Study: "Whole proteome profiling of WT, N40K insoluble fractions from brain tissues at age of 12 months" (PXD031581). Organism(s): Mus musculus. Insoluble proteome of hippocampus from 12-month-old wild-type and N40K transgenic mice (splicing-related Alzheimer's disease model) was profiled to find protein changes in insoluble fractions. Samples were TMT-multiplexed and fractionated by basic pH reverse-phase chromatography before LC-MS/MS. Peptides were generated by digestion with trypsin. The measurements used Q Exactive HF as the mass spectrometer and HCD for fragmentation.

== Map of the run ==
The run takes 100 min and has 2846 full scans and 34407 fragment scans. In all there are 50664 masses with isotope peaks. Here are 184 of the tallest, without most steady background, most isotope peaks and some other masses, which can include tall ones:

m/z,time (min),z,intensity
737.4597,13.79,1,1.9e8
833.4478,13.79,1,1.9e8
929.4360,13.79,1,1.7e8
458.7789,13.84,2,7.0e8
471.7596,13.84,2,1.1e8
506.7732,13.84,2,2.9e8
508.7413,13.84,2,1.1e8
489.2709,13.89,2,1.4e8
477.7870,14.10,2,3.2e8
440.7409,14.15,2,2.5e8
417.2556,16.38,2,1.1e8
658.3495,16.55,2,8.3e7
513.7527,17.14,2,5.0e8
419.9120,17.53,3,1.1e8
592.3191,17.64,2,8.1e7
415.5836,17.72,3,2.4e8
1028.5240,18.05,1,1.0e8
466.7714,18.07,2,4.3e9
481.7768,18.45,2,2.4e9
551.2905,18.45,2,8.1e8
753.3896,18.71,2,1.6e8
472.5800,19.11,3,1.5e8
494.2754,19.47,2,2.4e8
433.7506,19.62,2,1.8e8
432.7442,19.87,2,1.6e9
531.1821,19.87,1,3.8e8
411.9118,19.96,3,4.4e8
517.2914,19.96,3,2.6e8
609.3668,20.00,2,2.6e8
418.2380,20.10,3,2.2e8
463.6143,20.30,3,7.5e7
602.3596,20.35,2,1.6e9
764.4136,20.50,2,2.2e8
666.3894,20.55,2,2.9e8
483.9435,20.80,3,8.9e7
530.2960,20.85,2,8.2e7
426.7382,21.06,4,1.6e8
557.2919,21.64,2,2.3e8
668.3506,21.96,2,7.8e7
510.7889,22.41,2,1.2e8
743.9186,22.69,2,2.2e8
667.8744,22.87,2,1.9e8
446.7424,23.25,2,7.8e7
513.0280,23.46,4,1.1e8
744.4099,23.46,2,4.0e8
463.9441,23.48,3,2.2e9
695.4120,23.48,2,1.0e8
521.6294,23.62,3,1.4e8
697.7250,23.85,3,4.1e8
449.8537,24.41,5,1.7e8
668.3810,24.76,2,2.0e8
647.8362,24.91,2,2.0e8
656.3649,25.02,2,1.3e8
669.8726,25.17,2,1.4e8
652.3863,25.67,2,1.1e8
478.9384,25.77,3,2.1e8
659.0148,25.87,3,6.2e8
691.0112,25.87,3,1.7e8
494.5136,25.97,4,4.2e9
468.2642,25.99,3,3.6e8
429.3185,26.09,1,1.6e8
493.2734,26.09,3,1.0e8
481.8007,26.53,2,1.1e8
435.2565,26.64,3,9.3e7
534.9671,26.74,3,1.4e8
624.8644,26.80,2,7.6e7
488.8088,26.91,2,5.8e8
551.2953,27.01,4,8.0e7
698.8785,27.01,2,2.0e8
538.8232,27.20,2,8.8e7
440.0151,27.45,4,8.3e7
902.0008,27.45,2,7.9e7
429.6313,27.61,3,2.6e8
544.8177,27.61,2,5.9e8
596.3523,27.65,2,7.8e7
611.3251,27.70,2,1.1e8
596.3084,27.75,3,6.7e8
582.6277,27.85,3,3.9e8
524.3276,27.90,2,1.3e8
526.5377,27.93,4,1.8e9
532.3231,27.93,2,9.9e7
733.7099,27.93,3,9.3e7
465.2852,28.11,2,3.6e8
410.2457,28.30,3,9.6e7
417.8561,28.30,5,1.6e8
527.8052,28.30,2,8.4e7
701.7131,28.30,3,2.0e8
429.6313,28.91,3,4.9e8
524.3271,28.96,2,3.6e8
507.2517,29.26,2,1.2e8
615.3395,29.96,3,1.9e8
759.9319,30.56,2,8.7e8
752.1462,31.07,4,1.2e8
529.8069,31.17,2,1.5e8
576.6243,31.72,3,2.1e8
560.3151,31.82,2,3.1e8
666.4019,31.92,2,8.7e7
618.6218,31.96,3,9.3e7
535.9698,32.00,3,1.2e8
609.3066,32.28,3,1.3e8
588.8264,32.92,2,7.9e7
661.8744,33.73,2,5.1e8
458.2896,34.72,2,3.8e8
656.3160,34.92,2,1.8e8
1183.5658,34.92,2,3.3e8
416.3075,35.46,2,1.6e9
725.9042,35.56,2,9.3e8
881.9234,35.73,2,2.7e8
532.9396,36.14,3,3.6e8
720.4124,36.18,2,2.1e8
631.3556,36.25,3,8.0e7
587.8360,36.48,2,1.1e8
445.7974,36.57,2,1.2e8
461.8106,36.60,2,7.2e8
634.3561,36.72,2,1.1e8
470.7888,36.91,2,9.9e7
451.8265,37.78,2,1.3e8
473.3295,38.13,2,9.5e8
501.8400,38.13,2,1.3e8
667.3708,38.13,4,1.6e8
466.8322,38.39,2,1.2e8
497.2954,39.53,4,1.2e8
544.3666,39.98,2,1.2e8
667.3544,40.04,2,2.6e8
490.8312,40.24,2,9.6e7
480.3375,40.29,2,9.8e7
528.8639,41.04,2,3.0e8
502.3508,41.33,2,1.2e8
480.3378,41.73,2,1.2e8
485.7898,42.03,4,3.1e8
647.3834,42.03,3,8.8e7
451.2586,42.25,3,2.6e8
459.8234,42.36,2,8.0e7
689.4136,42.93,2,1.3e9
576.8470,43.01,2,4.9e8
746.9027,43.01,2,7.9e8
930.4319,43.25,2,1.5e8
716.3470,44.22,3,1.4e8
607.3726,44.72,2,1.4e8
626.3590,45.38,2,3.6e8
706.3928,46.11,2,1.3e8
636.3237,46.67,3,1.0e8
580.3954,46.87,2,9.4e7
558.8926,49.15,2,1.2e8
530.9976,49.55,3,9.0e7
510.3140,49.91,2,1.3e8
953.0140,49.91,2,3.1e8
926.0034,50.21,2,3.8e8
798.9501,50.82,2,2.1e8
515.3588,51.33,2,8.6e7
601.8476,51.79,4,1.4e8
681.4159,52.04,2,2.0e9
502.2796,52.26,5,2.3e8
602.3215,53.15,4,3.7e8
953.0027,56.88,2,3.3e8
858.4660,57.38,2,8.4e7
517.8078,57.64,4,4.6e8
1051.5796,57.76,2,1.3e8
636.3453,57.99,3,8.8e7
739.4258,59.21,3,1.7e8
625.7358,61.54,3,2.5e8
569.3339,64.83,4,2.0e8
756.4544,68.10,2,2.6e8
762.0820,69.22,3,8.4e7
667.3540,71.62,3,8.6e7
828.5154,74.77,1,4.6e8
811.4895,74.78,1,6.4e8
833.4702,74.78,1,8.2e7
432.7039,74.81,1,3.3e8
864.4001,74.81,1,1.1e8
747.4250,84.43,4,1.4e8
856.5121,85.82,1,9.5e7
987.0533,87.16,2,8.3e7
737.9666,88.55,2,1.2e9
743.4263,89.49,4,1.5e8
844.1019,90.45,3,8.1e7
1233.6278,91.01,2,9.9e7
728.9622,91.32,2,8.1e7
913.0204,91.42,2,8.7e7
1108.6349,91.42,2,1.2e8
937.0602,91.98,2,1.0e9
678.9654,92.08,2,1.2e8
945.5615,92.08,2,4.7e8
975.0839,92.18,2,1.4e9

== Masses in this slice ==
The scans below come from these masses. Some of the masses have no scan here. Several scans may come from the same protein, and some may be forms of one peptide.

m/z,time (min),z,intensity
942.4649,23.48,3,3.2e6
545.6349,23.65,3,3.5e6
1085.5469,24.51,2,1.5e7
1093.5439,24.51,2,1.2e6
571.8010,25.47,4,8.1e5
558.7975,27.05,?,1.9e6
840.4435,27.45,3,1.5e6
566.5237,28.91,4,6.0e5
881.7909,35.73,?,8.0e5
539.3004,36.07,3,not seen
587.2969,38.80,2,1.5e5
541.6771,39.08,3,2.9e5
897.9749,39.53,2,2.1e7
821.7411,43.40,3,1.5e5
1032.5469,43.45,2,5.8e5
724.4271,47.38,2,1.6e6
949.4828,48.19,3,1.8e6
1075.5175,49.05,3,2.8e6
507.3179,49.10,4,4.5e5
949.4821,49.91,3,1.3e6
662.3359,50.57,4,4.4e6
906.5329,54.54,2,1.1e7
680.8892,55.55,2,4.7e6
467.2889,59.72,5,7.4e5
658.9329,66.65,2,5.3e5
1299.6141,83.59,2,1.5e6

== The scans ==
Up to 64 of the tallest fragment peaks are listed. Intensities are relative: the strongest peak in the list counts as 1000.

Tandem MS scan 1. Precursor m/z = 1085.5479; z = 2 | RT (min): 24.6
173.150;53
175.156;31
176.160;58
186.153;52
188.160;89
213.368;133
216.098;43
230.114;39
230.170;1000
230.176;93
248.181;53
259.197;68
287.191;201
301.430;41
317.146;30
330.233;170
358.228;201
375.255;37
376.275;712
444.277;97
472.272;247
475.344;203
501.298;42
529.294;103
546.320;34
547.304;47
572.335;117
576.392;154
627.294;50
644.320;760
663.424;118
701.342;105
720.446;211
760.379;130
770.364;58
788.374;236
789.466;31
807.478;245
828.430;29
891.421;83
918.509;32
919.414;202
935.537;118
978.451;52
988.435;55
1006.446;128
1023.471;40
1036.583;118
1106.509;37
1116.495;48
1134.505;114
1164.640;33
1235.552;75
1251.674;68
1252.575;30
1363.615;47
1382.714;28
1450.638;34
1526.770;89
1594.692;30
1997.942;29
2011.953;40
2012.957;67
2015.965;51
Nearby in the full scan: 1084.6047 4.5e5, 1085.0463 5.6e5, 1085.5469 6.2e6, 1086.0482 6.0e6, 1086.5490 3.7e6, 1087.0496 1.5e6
Fragment matches: {"y1": 376.275, "y2": 475.344, "y3": 576.392, "y4": 663.424, "y5": 720.446, "y6": 807.478, "y7": 935.537, "y8": 1036.583, "y9": 1164.640, "y10": 1251.674, "y11": 1382.714, "y13": 1526.770, "b1": 287.191, "b2": 358.228, "b3": 472.272, "b4": 529.294, "b5": 644.320, "b6": 701.342, "b7": 788.374, "b8": 919.414, "b9": 1006.446, "b10": 1134.505, "b11": 1235.552, "b12": 1363.615, "b13": 1450.638, "b15": 1594.692, "y6-H2O": 789.466, "y7-NH3": 918.509, "b5-NH3": 627.294, "b7-H2O": 770.364, "b9-H2O": 988.435, "b10-H2O": 1116.495, "a1": 259.197, "a2": 330.233, "a3": 444.277, "a4": 501.298, "a7": 760.379, "a8": 891.421, "a9": 978.451, "a10": 1106.509, "internal SQ": 216.098, "internal QT": 230.114, "internal SQT": 317.146, "whole tag": 230.170}
Proposed peptides: {"[+229.1629]-GANGDGSMSQTQSGSTVK[+229.1629]": "firm, 99%"}

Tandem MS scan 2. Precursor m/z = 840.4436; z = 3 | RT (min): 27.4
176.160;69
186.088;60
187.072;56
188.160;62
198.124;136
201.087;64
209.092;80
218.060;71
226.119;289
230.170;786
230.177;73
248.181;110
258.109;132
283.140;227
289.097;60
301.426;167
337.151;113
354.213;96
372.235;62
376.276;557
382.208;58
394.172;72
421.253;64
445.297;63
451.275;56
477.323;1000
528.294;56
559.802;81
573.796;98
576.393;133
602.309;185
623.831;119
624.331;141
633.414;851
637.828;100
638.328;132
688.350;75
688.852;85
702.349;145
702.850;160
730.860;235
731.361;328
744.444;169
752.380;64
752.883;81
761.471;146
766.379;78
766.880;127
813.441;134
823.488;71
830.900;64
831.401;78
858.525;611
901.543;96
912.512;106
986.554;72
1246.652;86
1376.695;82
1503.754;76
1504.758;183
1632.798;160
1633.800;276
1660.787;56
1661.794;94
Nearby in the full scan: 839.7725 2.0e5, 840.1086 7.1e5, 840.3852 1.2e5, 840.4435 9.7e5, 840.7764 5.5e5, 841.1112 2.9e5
Fragment matches: {"y1": 376.276, "y2": 477.323, "y3": 576.393, "y4": 633.414, "y5": 761.471, "y6": 858.525, "y13++": 766.880, "b7": 986.554, "b8++": 573.796, "b9++": 602.309, "b10++": 637.828, "b11++": 702.349, "b12++": 730.860, "b13++": 766.379, "b14": 1660.787, "b14++": 830.900, "y5-NH3": 744.444, "y5-H2O++": 372.235, "y6-NH3++": 421.253, "b5-NH3": 813.441, "b6-NH3": 912.512, "a14": 1632.798, "internal QG": 186.088, "internal EG": 187.072, "internal PQ-CO": 198.124, "internal AE": 201.087, "internal GC[+57.0215]": 218.060, "internal PQ": 226.119, "internal GAE": 258.109, "internal PQG": 283.140, "internal C[+57.0215]GA": 289.097, "internal PQGV": 382.208, "whole tag": 230.170, "b10++ 13C": 638.328, "b11++ 13C": 702.850, "b12++ 13C": 731.361, "b14++ 13C": 831.401, "a14 13C": 1633.800, "b14 13C": 1661.794}
Proposed peptides: {"[+229.1629]-TRQNTVGC[+57.0215]GAEGAEPQGVTK[+229.1629] as its M+1 isotope": "firm, 99%"}

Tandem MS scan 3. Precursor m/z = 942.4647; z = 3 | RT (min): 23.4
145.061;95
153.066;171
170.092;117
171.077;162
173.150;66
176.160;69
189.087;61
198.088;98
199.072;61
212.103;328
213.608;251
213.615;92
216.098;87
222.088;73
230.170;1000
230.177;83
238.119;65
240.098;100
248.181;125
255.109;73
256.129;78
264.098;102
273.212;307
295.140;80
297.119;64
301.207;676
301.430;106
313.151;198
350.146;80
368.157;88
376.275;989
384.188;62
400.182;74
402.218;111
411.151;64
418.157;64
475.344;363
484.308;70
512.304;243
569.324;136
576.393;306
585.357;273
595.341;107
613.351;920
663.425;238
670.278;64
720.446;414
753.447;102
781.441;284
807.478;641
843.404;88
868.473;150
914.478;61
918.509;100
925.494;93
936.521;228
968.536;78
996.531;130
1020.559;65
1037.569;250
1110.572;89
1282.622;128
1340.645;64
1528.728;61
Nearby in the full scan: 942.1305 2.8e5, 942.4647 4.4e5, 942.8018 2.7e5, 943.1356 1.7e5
Compared with scan 1, this peptide measures about 655.29 Da heavier. Recurring here: that scan's y1, y2, y3, y4, y5 and y6.
Fragment matches: {"y1": 376.275, "y2": 475.344, "y3": 576.393, "y4": 663.425, "y5": 720.446, "y6": 807.478, "y7": 936.521, "y8": 1037.569, "b1": 301.207, "b3": 512.304, "b4": 613.351, "b6": 781.441, "b7": 868.473, "b8": 925.494, "b9": 996.531, "b10": 1110.572, "b12": 1282.622, "y7-H2O": 918.509, "b4-H2O": 595.341, "a1": 273.212, "a3": 484.308, "a4": 585.357, "a6": 753.447, "a9": 968.536, "internal SG": 145.061, "internal ST-H2O": 171.077, "internal ST": 189.087, "internal NT-H2O": 198.088, "internal PN": 212.103, "internal NT": 216.098, "internal PAS-H2O": 238.119, "internal PAS": 256.129, "internal PNT-H2O": 295.140, "internal PNT": 313.151, "internal NTPA": 384.188, "whole tag": 230.170}
Proposed peptides: {"[+229.1629]-APNTPASGANGDGSM[+15.9949]SQTQ[+0.9840]SGSTVK[+229.1629]": "firm, 98%"}

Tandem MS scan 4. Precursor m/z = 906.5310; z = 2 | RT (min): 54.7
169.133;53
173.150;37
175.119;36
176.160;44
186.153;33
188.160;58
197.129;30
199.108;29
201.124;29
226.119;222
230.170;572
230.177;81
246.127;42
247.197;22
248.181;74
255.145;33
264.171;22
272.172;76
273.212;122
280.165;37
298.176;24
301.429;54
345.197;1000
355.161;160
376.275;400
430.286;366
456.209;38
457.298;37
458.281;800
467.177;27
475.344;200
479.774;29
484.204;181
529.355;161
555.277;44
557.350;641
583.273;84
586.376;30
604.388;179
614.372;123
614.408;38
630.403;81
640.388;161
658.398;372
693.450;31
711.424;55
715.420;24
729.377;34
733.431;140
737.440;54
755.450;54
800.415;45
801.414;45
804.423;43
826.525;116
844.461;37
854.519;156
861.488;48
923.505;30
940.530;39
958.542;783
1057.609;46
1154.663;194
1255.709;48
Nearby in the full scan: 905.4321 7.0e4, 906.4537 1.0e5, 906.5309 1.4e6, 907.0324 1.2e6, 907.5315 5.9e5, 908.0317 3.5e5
Fragment matches: {"y1": 376.275, "y2": 475.344, "y3": 604.388, "y4": 733.431, "y5": 861.488, "y6": 958.542, "y6++": 479.774, "y7": 1057.609, "y8": 1154.663, "y9": 1255.709, "b1": 345.197, "b2": 458.281, "b3": 557.350, "b4": 658.398, "b5": 755.450, "b6": 854.519, "y3-H2O": 586.376, "y4-H2O": 715.420, "y5-NH3": 844.461, "y6-H2O": 940.530, "b4-H2O": 640.388, "b5-H2O": 737.440, "a2": 430.286, "a3": 529.355, "a4": 630.403, "a6": 826.525, "internal PV-CO": 169.133, "internal PV": 197.129, "internal TP": 199.108, "internal VT": 201.124, "internal PQ": 226.119, "internal VTP-H2O": 280.165, "internal VTP": 298.176, "internal PQE": 355.161, "internal PQEE": 484.204, "internal PQEEV": 583.273, "whole tag": 230.170}
Proposed peptides: {"[+229.1629]-DIVTPVPQEEVK[+229.1629]": "firm, 99%"}

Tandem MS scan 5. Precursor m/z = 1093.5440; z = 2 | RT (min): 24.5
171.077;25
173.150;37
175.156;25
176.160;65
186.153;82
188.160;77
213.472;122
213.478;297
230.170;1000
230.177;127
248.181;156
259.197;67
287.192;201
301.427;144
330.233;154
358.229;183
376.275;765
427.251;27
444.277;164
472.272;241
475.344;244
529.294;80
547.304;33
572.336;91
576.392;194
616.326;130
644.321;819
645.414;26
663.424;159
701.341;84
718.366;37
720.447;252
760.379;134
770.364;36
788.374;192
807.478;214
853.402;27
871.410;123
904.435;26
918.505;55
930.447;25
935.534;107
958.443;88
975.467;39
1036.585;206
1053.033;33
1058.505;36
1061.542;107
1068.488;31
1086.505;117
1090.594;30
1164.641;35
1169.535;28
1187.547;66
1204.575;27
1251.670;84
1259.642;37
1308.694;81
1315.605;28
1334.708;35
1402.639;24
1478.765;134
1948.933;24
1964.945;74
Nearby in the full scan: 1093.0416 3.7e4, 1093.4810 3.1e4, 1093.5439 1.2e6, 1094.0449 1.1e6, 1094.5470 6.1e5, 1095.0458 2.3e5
Compared with scan 1, the neutral mass is about 15.99 Da heavier. Recurring here: that scan's y3, y4, y5, y6, y7, y8, y9 and y10.
Fragment matches: {"y1": 376.275, "y2": 475.344, "y3": 576.392, "y4": 663.424, "y5": 720.447, "y6": 807.478, "y7": 935.534, "y8": 1036.585, "y9": 1164.641, "y10": 1251.670, "b1": 287.192, "b2": 358.229, "b3": 472.272, "b4": 529.294, "b5": 644.321, "b6": 701.341, "b7": 788.374, "y4-H2O": 645.414, "y7-NH3": 918.505, "y11-CH4SO": 1334.708, "y13-CH4SO": 1478.765, "b7-H2O": 770.364, "b8-CH4SO": 871.410, "b9-CH4SO": 958.443, "b10-CH4SO": 1086.505, "b11-CH4SO": 1187.547, "b12-CH4SO": 1315.605, "b13-CH4SO": 1402.639, "a1": 259.197, "a2": 330.233, "a3": 444.277, "a5": 616.326, "a7": 760.379, "precursor-CH4SO++": 1061.542, "whole tag": 230.170}
Proposed peptides: {"[+229.1629]-GANGDGSM[+15.9949]SQTQSGSTVK[+229.1629]": "firm, 99%"}

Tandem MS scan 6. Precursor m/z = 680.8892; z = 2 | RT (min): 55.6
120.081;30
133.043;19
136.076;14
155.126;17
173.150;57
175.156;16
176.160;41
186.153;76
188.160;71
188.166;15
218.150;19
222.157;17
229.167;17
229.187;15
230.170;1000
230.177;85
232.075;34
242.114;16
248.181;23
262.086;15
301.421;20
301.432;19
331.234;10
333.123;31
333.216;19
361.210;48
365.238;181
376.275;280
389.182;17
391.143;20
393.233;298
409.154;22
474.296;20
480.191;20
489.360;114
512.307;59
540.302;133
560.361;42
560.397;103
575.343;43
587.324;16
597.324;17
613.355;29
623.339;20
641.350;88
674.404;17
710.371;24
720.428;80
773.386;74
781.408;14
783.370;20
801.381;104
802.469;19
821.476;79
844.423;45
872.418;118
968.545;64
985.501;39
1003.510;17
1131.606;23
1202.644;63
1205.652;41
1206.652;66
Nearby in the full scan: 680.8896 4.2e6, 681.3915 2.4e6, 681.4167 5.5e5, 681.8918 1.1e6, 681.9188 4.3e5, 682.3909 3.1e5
Fragment matches: {"y1": 376.275, "y2": 489.360, "y3": 560.397, "y4": 720.428, "y5": 821.476, "y6": 968.545, "b1": 393.233, "b2": 540.302, "b3": 641.350, "b4": 801.381, "b5": 872.418, "b6": 985.501, "b3-H2O": 623.339, "b4-H2O": 783.370, "a1": 365.238, "a2": 512.307, "a3": 613.355, "a4": 773.386, "a5": 844.423, "internal C[+57.0215]A": 232.075, "internal TC[+57.0215]": 262.086, "internal TC[+57.0215]A": 333.123, "internal FTC[+57.0215]-H2O": 391.143, "internal FTC[+57.0215]": 409.154, "internal FTC[+57.0215]A": 480.191, "Imm-F": 120.081, "Imm-C(cam)": 133.043, "Imm-Y": 136.076, "whole tag": 230.170}
Proposed peptides: {"[+229.1629]-YFTC[+57.0215]ALK[+229.1629]": "firm, 99%"}
Likely also present: [+229.1629]-MLTINPSK[+229.1629]/2 at m/z 681.42, with b2 474.296, y3 560.361, b3 575.343, y4 674.404, b5 802.469

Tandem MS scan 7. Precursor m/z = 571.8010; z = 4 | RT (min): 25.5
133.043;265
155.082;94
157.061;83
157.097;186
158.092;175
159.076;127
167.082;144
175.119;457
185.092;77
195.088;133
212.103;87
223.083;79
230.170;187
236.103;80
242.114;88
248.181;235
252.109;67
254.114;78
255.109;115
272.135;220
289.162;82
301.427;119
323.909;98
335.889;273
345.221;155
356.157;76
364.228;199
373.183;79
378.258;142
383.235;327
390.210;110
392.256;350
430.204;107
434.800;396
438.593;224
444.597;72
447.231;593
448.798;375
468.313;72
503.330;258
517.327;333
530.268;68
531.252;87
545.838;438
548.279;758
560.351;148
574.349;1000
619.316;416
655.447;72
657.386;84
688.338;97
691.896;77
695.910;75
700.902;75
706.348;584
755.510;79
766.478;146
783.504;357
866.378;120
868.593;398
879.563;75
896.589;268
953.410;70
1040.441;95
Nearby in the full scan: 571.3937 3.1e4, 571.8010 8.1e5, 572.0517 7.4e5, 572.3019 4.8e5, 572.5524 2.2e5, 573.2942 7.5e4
Fragment matches: {"y1": 175.119, "y2": 289.162, "y3": 390.210, "y4": 447.231, "y5": 548.279, "y6": 619.316, "y7": 706.348, "y8": 866.378, "y9": 953.410, "y10": 1040.441, "b4": 655.447, "b5": 783.504, "b5++": 392.256, "b6": 896.589, "b6++": 448.798, "b7++": 517.327, "b7+++": 345.221, "b8++": 545.838, "b8+++": 364.228, "b9++": 574.349, "b9+++": 383.235, "b11+++": 444.597, "y1-NH3": 158.092, "y2-NH3": 272.135, "y3-NH3": 373.183, "y4-NH3": 430.204, "y5-H2O": 530.268, "y5-NH3": 531.252, "y7-H2O": 688.338, "b2-NH3": 468.313, "b5-NH3": 766.478, "b6-NH3": 879.563, "b11-H2O++": 657.386, "b12-H2O++": 700.902, "a5": 755.510, "a6": 868.593, "internal GP": 155.082, "internal PS-CO": 157.097, "internal SA": 159.076, "internal PS-H2O": 167.082, "internal PS": 185.092, "internal HG": 195.088, "internal GGP": 212.103, "internal GPS": 242.114, "internal HGG": 252.109, "Imm-C(cam)": 133.043, "whole tag": 230.170}
Proposed peptides: {"[+229.1629]-RVLGQLHGGPSSC[+57.0215]SATGTNR": "firm, 99%"}

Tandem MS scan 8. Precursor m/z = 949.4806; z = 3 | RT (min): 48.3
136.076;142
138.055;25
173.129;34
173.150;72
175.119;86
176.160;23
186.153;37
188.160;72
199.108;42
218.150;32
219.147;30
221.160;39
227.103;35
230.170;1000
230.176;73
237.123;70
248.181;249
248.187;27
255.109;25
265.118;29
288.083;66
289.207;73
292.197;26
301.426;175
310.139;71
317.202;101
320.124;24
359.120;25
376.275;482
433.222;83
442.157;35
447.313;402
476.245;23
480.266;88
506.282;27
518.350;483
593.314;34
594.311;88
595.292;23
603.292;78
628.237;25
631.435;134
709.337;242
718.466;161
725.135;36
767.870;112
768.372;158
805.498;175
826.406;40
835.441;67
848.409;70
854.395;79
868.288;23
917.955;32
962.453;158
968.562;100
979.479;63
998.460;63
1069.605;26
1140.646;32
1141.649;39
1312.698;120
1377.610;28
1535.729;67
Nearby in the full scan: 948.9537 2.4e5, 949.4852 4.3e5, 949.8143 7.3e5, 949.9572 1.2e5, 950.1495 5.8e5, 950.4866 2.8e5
Fragment matches: {"y1": 376.275, "y2": 447.313, "y3": 518.350, "y4": 631.435, "y5": 718.466, "y6": 805.498, "y7": 968.562, "y8": 1069.605, "y9": 1140.646, "y11": 1312.698, "b1": 317.202, "b2": 480.266, "b3": 594.311, "b4": 709.337, "b5++": 433.222, "b6": 979.479, "b8++": 603.292, "b11++": 767.870, "b5-NH3": 848.409, "b6-NH3": 962.453, "a1": 289.207, "internal PE-CO": 199.108, "internal PE": 227.103, "internal TY-CO": 237.123, "internal TY": 265.118, "internal N[+0.9840]GD": 288.083, "internal N[+0.9840]GDA": 359.120, "Imm-Y": 136.076, "whole tag": 230.170, "b11++ 13C": 768.372, "y9 13C": 1141.649}
Proposed peptides: {"[+229.1629]-SYNDRNPETLN[+0.9840]GDATYSSLAAK[+229.1629]": "good, 90%"}

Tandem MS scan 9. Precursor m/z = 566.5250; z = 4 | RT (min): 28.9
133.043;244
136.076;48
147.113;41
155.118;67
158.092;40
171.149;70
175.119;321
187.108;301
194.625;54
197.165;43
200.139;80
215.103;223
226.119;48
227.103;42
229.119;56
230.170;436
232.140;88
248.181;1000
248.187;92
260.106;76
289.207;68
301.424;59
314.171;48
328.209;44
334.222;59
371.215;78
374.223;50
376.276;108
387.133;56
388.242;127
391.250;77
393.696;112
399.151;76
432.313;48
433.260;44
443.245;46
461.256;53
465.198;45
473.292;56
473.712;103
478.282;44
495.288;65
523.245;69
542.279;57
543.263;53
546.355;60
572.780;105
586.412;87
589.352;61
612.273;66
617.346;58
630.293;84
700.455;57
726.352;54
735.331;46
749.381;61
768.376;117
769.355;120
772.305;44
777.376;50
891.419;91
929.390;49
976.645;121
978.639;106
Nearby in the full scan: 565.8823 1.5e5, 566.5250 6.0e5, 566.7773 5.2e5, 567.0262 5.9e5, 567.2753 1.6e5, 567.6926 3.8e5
Fragment matches: {"y1": 175.119, "y3": 388.242, "y3++": 194.625, "y7++": 393.696, "y8++": 473.712, "y9++": 523.245, "y10++": 572.780, "y11++": 630.293, "b3": 473.292, "b5": 617.346, "b6": 777.376, "b7": 891.419, "y1-NH3": 158.092, "y3-NH3": 371.215, "y5-H2O": 542.279, "y5-NH3": 543.263, "y7-H2O": 768.376, "y7-NH3": 769.355, "y8-NH3": 929.390, "y8-NH3++": 465.198, "a5": 589.352, "a6": 749.381, "internal DVV": 314.171, "internal C[+57.0215]PE": 387.133, "internal PEGD": 399.151, "internal PEGDGR": 612.273, "Imm-C(cam)": 133.043, "whole tag": 230.170}
Proposed peptides: {"[+229.1629]-GVSGSC[+57.0215]NIDVVC[+57.0215]PEGDGRR": "firm, 99%"}

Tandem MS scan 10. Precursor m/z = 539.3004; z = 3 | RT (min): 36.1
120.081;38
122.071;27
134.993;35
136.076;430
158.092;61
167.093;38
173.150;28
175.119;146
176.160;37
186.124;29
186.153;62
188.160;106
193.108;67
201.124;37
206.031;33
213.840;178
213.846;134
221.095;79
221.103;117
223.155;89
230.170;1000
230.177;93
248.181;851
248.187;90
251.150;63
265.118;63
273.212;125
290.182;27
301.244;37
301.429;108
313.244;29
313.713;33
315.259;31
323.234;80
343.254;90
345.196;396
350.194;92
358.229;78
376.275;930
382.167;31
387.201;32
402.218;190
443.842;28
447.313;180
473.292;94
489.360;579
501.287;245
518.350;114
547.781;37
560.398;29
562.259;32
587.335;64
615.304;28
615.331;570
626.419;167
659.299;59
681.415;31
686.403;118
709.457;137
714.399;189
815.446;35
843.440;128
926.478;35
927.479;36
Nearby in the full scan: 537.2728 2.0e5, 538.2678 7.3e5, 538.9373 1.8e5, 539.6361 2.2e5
Fragment matches: {"y1": 376.275, "y2": 489.360, "y3": 626.419, "y3++": 313.713, "b1": 345.196, "b2": 402.218, "b3": 501.287, "b4": 615.331, "b5": 714.399, "b6": 843.440, "y4-CH4SO": 709.457, "b7-CH4SO": 926.478, "a3": 473.292, "a4": 587.335, "a5": 686.403, "a6": 815.446, "whole tag": 230.170, "b7-CH4SO 13C": 927.479}
Proposed peptides: {"[+229.1629]-DGVNVEM[+15.9949]HLK[+229.1629]": "firm, 99%"}

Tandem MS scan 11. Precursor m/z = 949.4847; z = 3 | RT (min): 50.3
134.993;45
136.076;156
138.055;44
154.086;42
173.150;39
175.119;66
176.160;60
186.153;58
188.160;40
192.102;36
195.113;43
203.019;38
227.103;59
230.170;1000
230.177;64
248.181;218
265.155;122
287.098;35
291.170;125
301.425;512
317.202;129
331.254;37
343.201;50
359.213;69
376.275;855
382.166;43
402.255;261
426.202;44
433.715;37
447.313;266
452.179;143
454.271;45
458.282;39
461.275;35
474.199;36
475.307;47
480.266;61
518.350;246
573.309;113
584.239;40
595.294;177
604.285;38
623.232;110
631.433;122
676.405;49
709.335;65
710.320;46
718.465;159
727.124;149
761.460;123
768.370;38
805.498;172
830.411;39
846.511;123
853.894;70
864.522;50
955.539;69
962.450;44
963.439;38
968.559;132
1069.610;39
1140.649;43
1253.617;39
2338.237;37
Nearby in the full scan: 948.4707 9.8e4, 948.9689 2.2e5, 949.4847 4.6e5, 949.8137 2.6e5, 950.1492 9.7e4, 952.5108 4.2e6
Same precursor as scan 8, but 2 min later. A modification may sit on another residue here, which would move the fragments between the two sites. The peaks in common include that scan's y2, y3, y4, y5, y6, y7, y8 and y9.
Fragment matches: {"y1": 376.275, "y2": 447.313, "y3": 518.350, "y4": 631.433, "y5": 718.465, "y6": 805.498, "y7": 968.559, "y8": 1069.610, "y9": 1140.649, "b1": 317.202, "b2": 480.266, "b3": 595.294, "b4": 710.320, "b5++": 433.715, "b13++": 853.894, "b6-H2O": 962.450, "b6-NH3": 963.439, "internal NGD": 287.098, "Imm-Y": 136.076, "whole tag": 230.170}
Proposed peptides: {"[+229.1629]-SYN[+0.9840]DRNPETLNGDATYSSLAAK[+229.1629]": "firm, 98%"}

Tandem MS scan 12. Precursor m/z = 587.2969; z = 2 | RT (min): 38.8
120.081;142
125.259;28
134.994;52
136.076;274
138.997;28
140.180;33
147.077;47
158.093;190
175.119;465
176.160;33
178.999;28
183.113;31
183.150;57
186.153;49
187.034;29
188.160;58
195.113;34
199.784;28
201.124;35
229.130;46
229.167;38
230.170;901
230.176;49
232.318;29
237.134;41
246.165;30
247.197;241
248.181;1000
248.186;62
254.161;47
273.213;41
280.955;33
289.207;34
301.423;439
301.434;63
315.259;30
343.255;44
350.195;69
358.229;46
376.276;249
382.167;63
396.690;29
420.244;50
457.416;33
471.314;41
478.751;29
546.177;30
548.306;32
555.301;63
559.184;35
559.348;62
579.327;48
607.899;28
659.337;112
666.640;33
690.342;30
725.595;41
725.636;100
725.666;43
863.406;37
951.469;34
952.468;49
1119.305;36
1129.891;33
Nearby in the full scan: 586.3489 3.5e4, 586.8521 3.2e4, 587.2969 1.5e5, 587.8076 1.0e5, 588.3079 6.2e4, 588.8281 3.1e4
Fragment matches: no assignments
Proposed peptides: none found

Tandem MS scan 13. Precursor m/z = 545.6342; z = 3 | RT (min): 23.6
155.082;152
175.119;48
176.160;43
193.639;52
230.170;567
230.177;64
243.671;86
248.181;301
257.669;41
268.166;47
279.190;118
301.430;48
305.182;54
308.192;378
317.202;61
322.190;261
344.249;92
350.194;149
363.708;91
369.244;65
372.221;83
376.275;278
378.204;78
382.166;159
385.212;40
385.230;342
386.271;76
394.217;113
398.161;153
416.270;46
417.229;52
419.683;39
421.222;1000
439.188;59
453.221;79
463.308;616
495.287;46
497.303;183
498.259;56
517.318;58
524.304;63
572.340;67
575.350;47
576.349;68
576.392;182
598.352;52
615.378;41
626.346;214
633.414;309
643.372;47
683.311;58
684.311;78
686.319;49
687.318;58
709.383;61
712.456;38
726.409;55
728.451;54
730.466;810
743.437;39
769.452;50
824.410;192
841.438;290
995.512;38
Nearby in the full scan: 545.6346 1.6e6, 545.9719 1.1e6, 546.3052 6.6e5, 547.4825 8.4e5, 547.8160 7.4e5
Fragment matches: {"y1": 376.275, "y2": 463.308, "y3": 576.392, "y4": 633.414, "y5": 730.466, "b1": 386.271, "b1++": 193.639, "b2++": 257.669, "b3": 643.372, "b3++": 322.190, "b5++": 453.221, "y5-H2O": 712.456, "b2-NH3": 497.303, "b3-NH3": 626.346, "b4-CH4SO": 726.409, "b5-CH4SO": 841.438, "b7-CH4SO": 995.512, "a3": 615.378, "precursor-CH4SO+++": 524.304, "internal PGL": 268.166, "whole tag": 230.170}
Proposed peptides: {"[+229.1629]-RQEM[+15.9949]DPGLSK[+229.1629]": "good, 90%"}

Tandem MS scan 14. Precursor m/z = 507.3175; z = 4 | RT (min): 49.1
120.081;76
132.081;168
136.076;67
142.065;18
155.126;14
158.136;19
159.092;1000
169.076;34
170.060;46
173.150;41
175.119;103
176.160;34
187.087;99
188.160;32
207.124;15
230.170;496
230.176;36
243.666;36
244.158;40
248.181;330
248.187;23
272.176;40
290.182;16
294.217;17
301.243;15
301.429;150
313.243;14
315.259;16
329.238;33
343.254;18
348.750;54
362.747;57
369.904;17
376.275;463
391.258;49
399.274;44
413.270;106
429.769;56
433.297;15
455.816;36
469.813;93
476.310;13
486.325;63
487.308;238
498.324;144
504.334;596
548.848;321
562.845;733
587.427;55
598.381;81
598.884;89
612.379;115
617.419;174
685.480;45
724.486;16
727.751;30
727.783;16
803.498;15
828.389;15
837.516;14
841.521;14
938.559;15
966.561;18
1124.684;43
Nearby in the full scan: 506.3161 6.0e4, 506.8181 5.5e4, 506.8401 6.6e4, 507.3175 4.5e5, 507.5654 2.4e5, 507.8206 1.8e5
Fragment matches: {"y1": 376.275, "y2": 504.334, "y3": 617.419, "y4": 803.498, "b1": 587.427, "b1++": 294.217, "b2": 724.486, "b2++": 362.747, "b3++": 413.270, "b4++": 469.813, "b5++": 498.324, "b6": 1124.684, "b6++": 562.845, "b7++": 612.379, "y2-H2O": 486.325, "y2-NH3": 487.308, "y2-NH3++": 244.158, "Imm-W": 159.092, "whole tag": 230.170}
Proposed peptides: {"[+229.1629]-K[+229.1629]HTLGEVWIQK[+229.1629]": "firm, 99%"}

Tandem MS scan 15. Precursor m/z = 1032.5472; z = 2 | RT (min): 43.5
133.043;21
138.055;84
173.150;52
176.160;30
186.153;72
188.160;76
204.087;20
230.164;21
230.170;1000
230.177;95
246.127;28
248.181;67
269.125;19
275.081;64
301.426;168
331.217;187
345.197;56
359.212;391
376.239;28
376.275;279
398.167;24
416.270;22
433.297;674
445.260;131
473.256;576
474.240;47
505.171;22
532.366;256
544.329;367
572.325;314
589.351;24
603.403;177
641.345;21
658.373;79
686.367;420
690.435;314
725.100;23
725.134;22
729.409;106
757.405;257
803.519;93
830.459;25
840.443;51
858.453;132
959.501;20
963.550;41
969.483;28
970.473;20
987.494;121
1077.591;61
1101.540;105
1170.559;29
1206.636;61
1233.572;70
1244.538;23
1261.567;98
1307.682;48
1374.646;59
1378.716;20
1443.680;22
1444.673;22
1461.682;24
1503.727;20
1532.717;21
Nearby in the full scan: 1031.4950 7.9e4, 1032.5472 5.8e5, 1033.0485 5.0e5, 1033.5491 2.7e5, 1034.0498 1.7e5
Fragment matches: {"y1": 376.275, "y2": 433.297, "y3": 532.366, "y4": 603.403, "y5": 690.435, "y6": 803.519, "y7": 963.550, "y8": 1077.591, "y9": 1206.636, "y10": 1307.682, "y11": 1378.716, "b1": 359.212, "b2": 473.256, "b3": 572.325, "b4": 686.367, "b5": 757.405, "b6": 858.453, "b7": 987.494, "b8": 1101.540, "b9": 1261.567, "b10": 1374.646, "b11": 1461.682, "b12": 1532.717, "y2-NH3": 416.270, "b6-H2O": 840.443, "b7-H2O": 969.483, "b7-NH3": 970.473, "b9-NH3": 1244.538, "b11-H2O": 1443.680, "a1": 331.217, "a2": 445.260, "a3": 544.329, "a4": 658.373, "a5": 729.409, "a6": 830.459, "a7": 959.501, "a9": 1233.572, "internal NC[+57.0215]": 275.081, "internal TENC[+57.0215]": 505.171, "Imm-C(cam)": 133.043, "whole tag": 230.170, "b11-H2O 13C": 1444.673}
Proposed peptides: {"[+229.1629]-ENVNATENC[+57.0215]ISAVGK[+229.1629]": "firm, 99%"}

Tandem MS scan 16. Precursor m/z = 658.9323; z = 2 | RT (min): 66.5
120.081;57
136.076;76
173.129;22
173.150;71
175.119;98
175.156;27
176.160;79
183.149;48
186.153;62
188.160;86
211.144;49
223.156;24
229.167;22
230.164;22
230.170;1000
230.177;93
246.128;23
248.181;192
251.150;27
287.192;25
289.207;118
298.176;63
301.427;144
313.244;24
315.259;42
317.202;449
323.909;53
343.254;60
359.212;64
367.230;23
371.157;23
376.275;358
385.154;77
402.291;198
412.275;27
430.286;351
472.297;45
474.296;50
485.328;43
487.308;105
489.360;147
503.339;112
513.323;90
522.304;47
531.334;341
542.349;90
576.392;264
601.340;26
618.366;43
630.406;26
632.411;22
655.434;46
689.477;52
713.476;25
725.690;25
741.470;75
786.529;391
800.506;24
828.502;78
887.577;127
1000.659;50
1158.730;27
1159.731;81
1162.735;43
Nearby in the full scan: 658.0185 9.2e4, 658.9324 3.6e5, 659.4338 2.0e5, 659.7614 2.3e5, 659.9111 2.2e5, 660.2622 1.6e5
Fragment matches: {"y1": 376.275, "y2": 489.360, "y3": 576.392, "y4": 689.477, "y5": 786.529, "y6": 887.577, "y7": 1000.659, "b1": 317.202, "b2": 430.286, "b3": 531.334, "b5": 741.470, "b6": 828.502, "b2-H2O": 412.275, "b3-H2O": 513.323, "a1": 289.207, "a2": 402.291, "a3": 503.339, "a5": 713.476, "a6": 800.506, "internal PL-CO": 183.149, "internal PL": 211.144, "internal PLS": 298.176, "whole tag": 230.170}
Proposed peptides: {"[+229.1629]-SLTPLSLK[+229.1629]": "firm, 99%"}

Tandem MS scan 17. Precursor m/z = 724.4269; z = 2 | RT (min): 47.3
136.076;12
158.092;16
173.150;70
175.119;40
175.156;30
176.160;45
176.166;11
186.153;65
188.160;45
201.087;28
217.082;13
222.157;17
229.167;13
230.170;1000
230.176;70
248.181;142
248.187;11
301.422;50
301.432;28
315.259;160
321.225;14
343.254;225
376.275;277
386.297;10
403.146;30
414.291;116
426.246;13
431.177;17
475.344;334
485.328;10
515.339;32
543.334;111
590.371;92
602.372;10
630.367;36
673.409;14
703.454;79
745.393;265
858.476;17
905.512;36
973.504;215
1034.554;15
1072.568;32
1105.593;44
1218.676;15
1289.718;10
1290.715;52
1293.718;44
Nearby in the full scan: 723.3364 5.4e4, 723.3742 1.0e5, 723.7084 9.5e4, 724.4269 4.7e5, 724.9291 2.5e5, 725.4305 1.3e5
Fragment matches: {"y1": 376.275, "y2": 475.344, "y3": 590.371, "y4": 703.454, "y6": 905.512, "y7": 1034.554, "y8": 1105.593, "b1": 343.254, "b2": 414.291, "b3": 543.334, "b4": 630.367, "b5": 745.393, "b6": 858.476, "b7": 973.504, "b8": 1072.568, "a1": 315.259, "a2": 386.297, "a3": 515.339, "a4": 602.372, "internal AE": 201.087, "internal ES": 217.082, "internal AESD": 403.146, "internal SDID": 431.177, "whole tag": 230.170}
Proposed peptides: {"[+229.1629]-IAESDIDVK[+229.1629]": "firm, 99%"}

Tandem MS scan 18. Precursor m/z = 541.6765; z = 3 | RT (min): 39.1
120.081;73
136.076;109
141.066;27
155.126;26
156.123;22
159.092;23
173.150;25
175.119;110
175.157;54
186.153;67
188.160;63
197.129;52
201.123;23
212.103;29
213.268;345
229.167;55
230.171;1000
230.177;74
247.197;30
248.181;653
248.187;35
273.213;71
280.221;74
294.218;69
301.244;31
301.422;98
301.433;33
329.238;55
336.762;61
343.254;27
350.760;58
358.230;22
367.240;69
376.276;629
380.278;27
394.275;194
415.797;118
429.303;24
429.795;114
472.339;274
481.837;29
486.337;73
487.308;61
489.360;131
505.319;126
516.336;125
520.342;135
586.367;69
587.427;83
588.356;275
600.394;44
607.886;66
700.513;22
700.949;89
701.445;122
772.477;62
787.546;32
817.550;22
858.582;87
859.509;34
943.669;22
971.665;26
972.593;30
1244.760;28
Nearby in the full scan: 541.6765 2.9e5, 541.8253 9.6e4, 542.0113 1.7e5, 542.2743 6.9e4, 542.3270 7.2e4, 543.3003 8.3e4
Fragment matches: {"y1": 376.276, "y2": 505.319, "b1": 587.427, "b1++": 294.218, "b2": 700.513, "b2++": 350.760, "b3": 787.546, "b3++": 394.275, "b4": 858.582, "b4++": 429.795, "b5": 971.665, "b5++": 486.337, "y2-H2O": 487.308, "y3-CH4SO": 588.356, "y4-CH4SO": 701.445, "y5-CH4SO": 772.477, "y6-CH4SO": 859.509, "y7-CH4SO": 972.593, "a5": 943.669, "precursor-CH4SO+++": 520.342, "whole tag": 230.171}
Proposed peptides: {"[+229.1629]-K[+229.1629]LSAIM[+15.9949]EK[+229.1629]": "firm, 99%"}

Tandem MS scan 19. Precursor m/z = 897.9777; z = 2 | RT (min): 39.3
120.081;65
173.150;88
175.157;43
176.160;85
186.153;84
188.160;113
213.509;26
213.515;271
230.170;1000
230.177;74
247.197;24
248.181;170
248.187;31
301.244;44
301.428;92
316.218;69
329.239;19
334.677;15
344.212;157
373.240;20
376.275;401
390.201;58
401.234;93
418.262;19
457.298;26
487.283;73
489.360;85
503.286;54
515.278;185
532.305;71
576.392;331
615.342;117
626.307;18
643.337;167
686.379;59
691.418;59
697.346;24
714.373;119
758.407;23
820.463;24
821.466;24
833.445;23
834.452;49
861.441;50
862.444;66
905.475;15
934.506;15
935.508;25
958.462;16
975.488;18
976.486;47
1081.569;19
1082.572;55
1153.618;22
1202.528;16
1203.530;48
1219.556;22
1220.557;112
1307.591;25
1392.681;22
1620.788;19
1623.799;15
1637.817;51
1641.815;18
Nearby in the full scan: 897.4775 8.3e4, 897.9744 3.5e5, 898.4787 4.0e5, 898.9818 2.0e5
Fragment matches: {"y1": 376.275, "y2": 489.360, "y3": 576.392, "y4": 691.418, "y5": 820.463, "y6": 934.506, "y7": 1081.569, "b1": 344.212, "b2": 401.234, "b3": 515.278, "b4": 643.337, "b5": 714.373, "b6": 861.441, "b7": 975.488, "b9": 1219.556, "b4-NH3": 626.307, "b5-NH3": 697.346, "b7-NH3": 958.462, "b9-NH3": 1202.528, "a1": 316.218, "a2": 373.240, "a3": 487.283, "a4": 615.342, "a5": 686.379, "a6": 833.445, "Imm-F": 120.081, "whole tag": 230.170, "y5 13C": 821.466}
Proposed peptides: {"[+229.1629]-NGNQAFNEDSLK[+229.1629]": "firm, 99%"}

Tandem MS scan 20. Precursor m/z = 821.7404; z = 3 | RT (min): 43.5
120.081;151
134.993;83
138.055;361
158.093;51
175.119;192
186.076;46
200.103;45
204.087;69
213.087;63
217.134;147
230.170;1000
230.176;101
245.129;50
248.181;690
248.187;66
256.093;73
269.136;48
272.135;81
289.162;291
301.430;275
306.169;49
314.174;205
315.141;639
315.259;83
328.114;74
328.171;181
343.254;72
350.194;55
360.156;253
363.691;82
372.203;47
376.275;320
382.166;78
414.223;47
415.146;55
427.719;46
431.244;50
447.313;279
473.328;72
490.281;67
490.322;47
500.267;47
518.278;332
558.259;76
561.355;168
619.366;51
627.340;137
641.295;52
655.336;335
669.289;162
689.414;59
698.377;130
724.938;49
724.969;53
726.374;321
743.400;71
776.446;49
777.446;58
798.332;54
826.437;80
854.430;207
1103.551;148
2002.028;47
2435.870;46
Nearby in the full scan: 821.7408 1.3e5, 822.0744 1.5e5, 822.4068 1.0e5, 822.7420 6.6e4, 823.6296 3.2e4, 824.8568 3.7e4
Fragment matches: {"y1": 376.275, "y2": 447.313, "y3": 561.355, "y4": 689.414, "y5": 776.446, "y8": 1103.551, "b2": 431.244, "b3": 518.278, "b4": 655.336, "b4++": 328.171, "b5": 726.374, "b5++": 363.691, "b6": 854.430, "b6++": 427.719, "b2-NH3": 414.223, "b3-H2O": 500.267, "a3": 490.281, "a4": 627.340, "a5": 698.377, "a6": 826.437, "internal PDD": 328.114, "internal PFD": 360.156, "internal PDDS": 415.146, "Imm-F": 120.081, "whole tag": 230.170}
Proposed peptides: {"[+229.1629]-SNSHAQPFDFPDDSQNAK[+229.1629]": "firm, 99%"}

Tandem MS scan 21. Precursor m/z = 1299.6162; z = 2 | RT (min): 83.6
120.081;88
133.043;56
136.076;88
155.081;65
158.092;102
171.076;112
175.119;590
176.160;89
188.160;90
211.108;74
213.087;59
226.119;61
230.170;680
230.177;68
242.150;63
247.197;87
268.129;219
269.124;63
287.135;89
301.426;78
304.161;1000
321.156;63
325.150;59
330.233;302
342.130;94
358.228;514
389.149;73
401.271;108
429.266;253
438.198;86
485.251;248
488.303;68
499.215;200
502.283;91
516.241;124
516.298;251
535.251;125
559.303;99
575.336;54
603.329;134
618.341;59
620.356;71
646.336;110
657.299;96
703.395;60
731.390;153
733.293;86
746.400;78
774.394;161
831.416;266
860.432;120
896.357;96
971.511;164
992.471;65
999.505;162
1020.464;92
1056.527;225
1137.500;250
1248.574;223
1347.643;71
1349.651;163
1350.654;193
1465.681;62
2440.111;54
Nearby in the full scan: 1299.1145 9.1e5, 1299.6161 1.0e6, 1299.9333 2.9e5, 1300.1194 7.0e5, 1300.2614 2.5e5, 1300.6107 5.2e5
Fragment matches: {"y1": 175.119, "y2": 304.161, "y4": 516.241, "y6": 733.293, "y7": 896.357, "y9": 1137.500, "y11": 1349.651, "b1": 358.228, "b2": 429.266, "b3": 516.298, "b4": 603.329, "b5": 731.390, "b6": 860.432, "b7": 1020.464, "b9": 1248.574, "b10": 1347.643, "y1-NH3": 158.092, "y2-NH3": 287.135, "y4-NH3": 499.215, "a1": 330.233, "a2": 401.271, "a3": 488.303, "a4": 575.336, "a5": 703.395, "a7": 992.471, "internal PD": 213.087, "internal LQ": 242.150, "internal PDE": 342.130, "internal C[+57.0215]ID": 389.149, "Imm-C(cam)": 133.043, "Imm-Y": 136.076, "whole tag": 230.170, "y11 13C": 1350.654}
Proposed peptides: {"[+229.1629]-QASSQEC[+57.0215]IDVLLQYGC[+57.0215]PDER as its M+1 isotope": "firm, 99%"}

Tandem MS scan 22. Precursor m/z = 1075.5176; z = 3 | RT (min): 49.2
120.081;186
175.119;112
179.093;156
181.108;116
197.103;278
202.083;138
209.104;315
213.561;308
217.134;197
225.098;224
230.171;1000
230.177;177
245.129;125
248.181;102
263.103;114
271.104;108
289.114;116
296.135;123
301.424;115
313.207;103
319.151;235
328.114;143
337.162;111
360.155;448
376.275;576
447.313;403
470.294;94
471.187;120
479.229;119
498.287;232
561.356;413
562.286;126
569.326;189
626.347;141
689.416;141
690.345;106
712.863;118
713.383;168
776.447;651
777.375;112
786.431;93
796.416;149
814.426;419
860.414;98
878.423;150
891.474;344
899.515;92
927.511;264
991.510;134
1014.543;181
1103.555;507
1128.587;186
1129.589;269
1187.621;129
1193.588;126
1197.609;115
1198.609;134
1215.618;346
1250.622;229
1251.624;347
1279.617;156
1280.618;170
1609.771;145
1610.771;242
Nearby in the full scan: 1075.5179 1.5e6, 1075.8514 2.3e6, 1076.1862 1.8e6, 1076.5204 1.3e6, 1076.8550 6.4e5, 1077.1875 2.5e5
Compared with scan 20, this peptide measures about 761.33 Da heavier. Recurring here: that scan's y1, y2, y3, y4, y5 and y8. Shifted by that mass: that scan's b3 to 1279.617 (b11 here).
Fragment matches: {"y1": 376.275, "y2": 447.313, "y3": 561.356, "y4": 689.416, "y5": 776.447, "y6": 891.474, "y8": 1103.555, "y9": 1250.622, "y12": 1609.771, "b3": 562.286, "b5": 690.345, "b6": 777.375, "b7": 878.423, "b8": 991.510, "b11": 1279.617, "b3-CH4SO": 498.287, "b4-CH4SO": 569.326, "b5-CH4SO": 626.347, "b6-CH4SO": 713.383, "b7-CH4SO": 814.426, "b7-H2O": 860.414, "b8-CH4SO": 927.511, "b9-CH4SO": 1014.543, "b10-CH4SO": 1128.587, "b11-CH4SO": 1215.618, "a11": 1251.624, "internal SNS-H2O": 271.104, "internal SNS": 289.114, "internal SHA": 296.135, "internal PDD": 328.114, "internal HAQ": 337.162, "internal PFD": 360.155, "Imm-F": 120.081, "whole tag": 230.171, "b11 13C": 1280.618, "y12 13C": 1610.771}
Proposed peptides: {"[+229.1629]-M[+15.9949]GQAGSTISNSHAQPFDFPDDSQNAK[+229.1629]": "firm, 99%"}

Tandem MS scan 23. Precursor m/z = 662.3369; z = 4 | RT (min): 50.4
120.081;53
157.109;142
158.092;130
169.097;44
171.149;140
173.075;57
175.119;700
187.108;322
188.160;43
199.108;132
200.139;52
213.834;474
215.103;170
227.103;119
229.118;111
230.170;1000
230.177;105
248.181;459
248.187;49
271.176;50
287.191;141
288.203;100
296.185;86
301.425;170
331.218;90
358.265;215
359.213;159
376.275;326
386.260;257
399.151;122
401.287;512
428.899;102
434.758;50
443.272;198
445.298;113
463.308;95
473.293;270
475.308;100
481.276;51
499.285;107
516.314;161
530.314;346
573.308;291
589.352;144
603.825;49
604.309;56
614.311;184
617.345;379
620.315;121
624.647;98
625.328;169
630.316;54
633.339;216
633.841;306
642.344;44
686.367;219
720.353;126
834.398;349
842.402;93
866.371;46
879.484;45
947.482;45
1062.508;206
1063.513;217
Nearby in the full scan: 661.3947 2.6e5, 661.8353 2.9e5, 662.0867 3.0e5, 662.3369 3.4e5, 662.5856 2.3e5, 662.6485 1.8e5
Compared with scan 9, the neutral mass is about 383.25 Da heavier. The peaks in common include scan 9's b3, b5 and y1.
Fragment matches: {"y1": 175.119, "y2": 288.203, "y3": 401.287, "y4": 516.314, "y7++": 443.272, "y11++": 642.344, "b1": 287.191, "b2": 386.260, "b3": 473.293, "b4": 530.314, "b5": 617.345, "b6": 720.353, "b7": 834.398, "b8": 947.482, "b9": 1062.508, "y1-H2O": 157.109, "y1-NH3": 158.092, "y2-NH3": 271.176, "y4-NH3": 499.285, "y7-NH3++": 434.758, "y11-H2O++": 633.339, "a2": 358.265, "a3": 445.298, "a5": 589.352, "internal VS-H2O": 169.097, "internal VS": 187.108, "internal PE-CO": 199.108, "internal DV": 215.103, "internal PE": 227.103, "internal ID": 229.118, "internal PEGD": 399.151, "whole tag": 230.170, "y11-H2O++ 13C": 633.841, "b9 13C": 1063.513}
Proposed peptides: {"[+229.1629]-GVSGSCNIDVVCPEGDGRRDIIR": "firm, 99%"}

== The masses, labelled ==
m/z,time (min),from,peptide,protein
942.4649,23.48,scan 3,[+229.1629]-APNTPASGANGDGSM[+15.9949]SQTQ[+0.9840]SGSTVK[+229.1629],"Protease 1 (P15636) of Achromobacter lyticus, a contaminant"
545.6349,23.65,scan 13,[+229.1629]-RQEM[+15.9949]DPGLSK[+229.1629],Sorbs2
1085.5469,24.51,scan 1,[+229.1629]-GANGDGSMSQTQSGSTVK[+229.1629],"Protease 1 (P15636) of Achromobacter lyticus, a contaminant"
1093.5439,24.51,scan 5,[+229.1629]-GANGDGSM[+15.9949]SQTQSGSTVK[+229.1629],"Protease 1 (P15636) of Achromobacter lyticus, a contaminant"
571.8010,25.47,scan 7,[+229.1629]-RVLGQLHGGPSSC[+57.0215]SATGTNR,"Protease 1 (P15636) of Achromobacter lyticus, a contaminant"
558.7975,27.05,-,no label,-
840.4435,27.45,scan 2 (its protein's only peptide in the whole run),[+229.1629]-TRQNTVGC[+57.0215]GAEGAEPQGVTK[+229.1629] as its M+1 isotope,Fn3k (rests on one peptide)
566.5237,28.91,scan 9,[+229.1629]-GVSGSC[+57.0215]NIDVVC[+57.0215]PEGDGRR,"Protease 1 (P15636) of Achromobacter lyticus, a contaminant"
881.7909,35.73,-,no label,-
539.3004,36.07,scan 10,[+229.1629]-DGVNVEM[+15.9949]HLK[+229.1629],Gja1
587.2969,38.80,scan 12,no label,-
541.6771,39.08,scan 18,[+229.1629]-K[+229.1629]LSAIM[+15.9949]EK[+229.1629],Ak1
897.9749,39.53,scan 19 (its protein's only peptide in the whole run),[+229.1629]-NGNQAFNEDSLK[+229.1629],Lamtor2 (rests on one peptide)
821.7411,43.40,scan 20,[+229.1629]-SNSHAQPFDFPDDSQNAK[+229.1629],Gja1
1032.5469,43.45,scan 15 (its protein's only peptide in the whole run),[+229.1629]-ENVNATENC[+57.0215]ISAVGK[+229.1629],Ipo5 (rests on one peptide)
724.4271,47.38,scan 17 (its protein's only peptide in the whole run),[+229.1629]-IAESDIDVK[+229.1629],Plekha7 (rests on one peptide)
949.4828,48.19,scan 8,[+229.1629]-SYNDRNPETLN[+0.9840]GDATYSSLAAK[+229.1629],Sorbs2
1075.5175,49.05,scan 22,[+229.1629]-M[+15.9949]GQAGSTISNSHAQPFDFPDDSQNAK[+229.1629],Gja1
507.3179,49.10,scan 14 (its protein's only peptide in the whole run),[+229.1629]-K[+229.1629]HTLGEVWIQK[+229.1629],Nmd3 (rests on one peptide)
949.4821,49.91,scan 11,[+229.1629]-SYN[+0.9840]DRNPETLNGDATYSSLAAK[+229.1629],Sorbs2
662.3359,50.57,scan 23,[+229.1629]-GVSGSCNIDVVCPEGDGRRDIIR,"Protease 1 (P15636) of Achromobacter lyticus, a contaminant"
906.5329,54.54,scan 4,[+229.1629]-DIVTPVPQEEVK[+229.1629],Cadps
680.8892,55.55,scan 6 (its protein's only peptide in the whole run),[+229.1629]-YFTC[+57.0215]ALK[+229.1629],Cyld (rests on one peptide)
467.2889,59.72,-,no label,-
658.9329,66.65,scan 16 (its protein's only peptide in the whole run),[+229.1629]-SLTPLSLK[+229.1629],Nyap2 (rests on one peptide)
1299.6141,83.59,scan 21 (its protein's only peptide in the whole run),[+229.1629]-QASSQEC[+57.0215]IDVLLQYGC[+57.0215]PDER as its M+1 isotope,Agap1 (rests on one peptide)

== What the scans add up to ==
- Scans 1, 3, 5, 7, 9 and 23: 5 peptides of Protease 1 (P15636, Achromobacter lyticus), a common contaminant. These scans cover residues 206-228, 287-311 and 409-428 of its 653 residues.
- Scans 8, 11 and 13: 2 peptides of Sorbin and SH3 domain-containing protein 2 (Sorbs2, Q3UTJ2). These scans cover residues 47-68 and 766-775 of its 1180 residues.
- Scans 10, 20 and 22: 3 peptides of Gap junction alpha-1 protein (Gja1, P23242). These scans cover residues 119-128 and 320-345 of its 382 residues.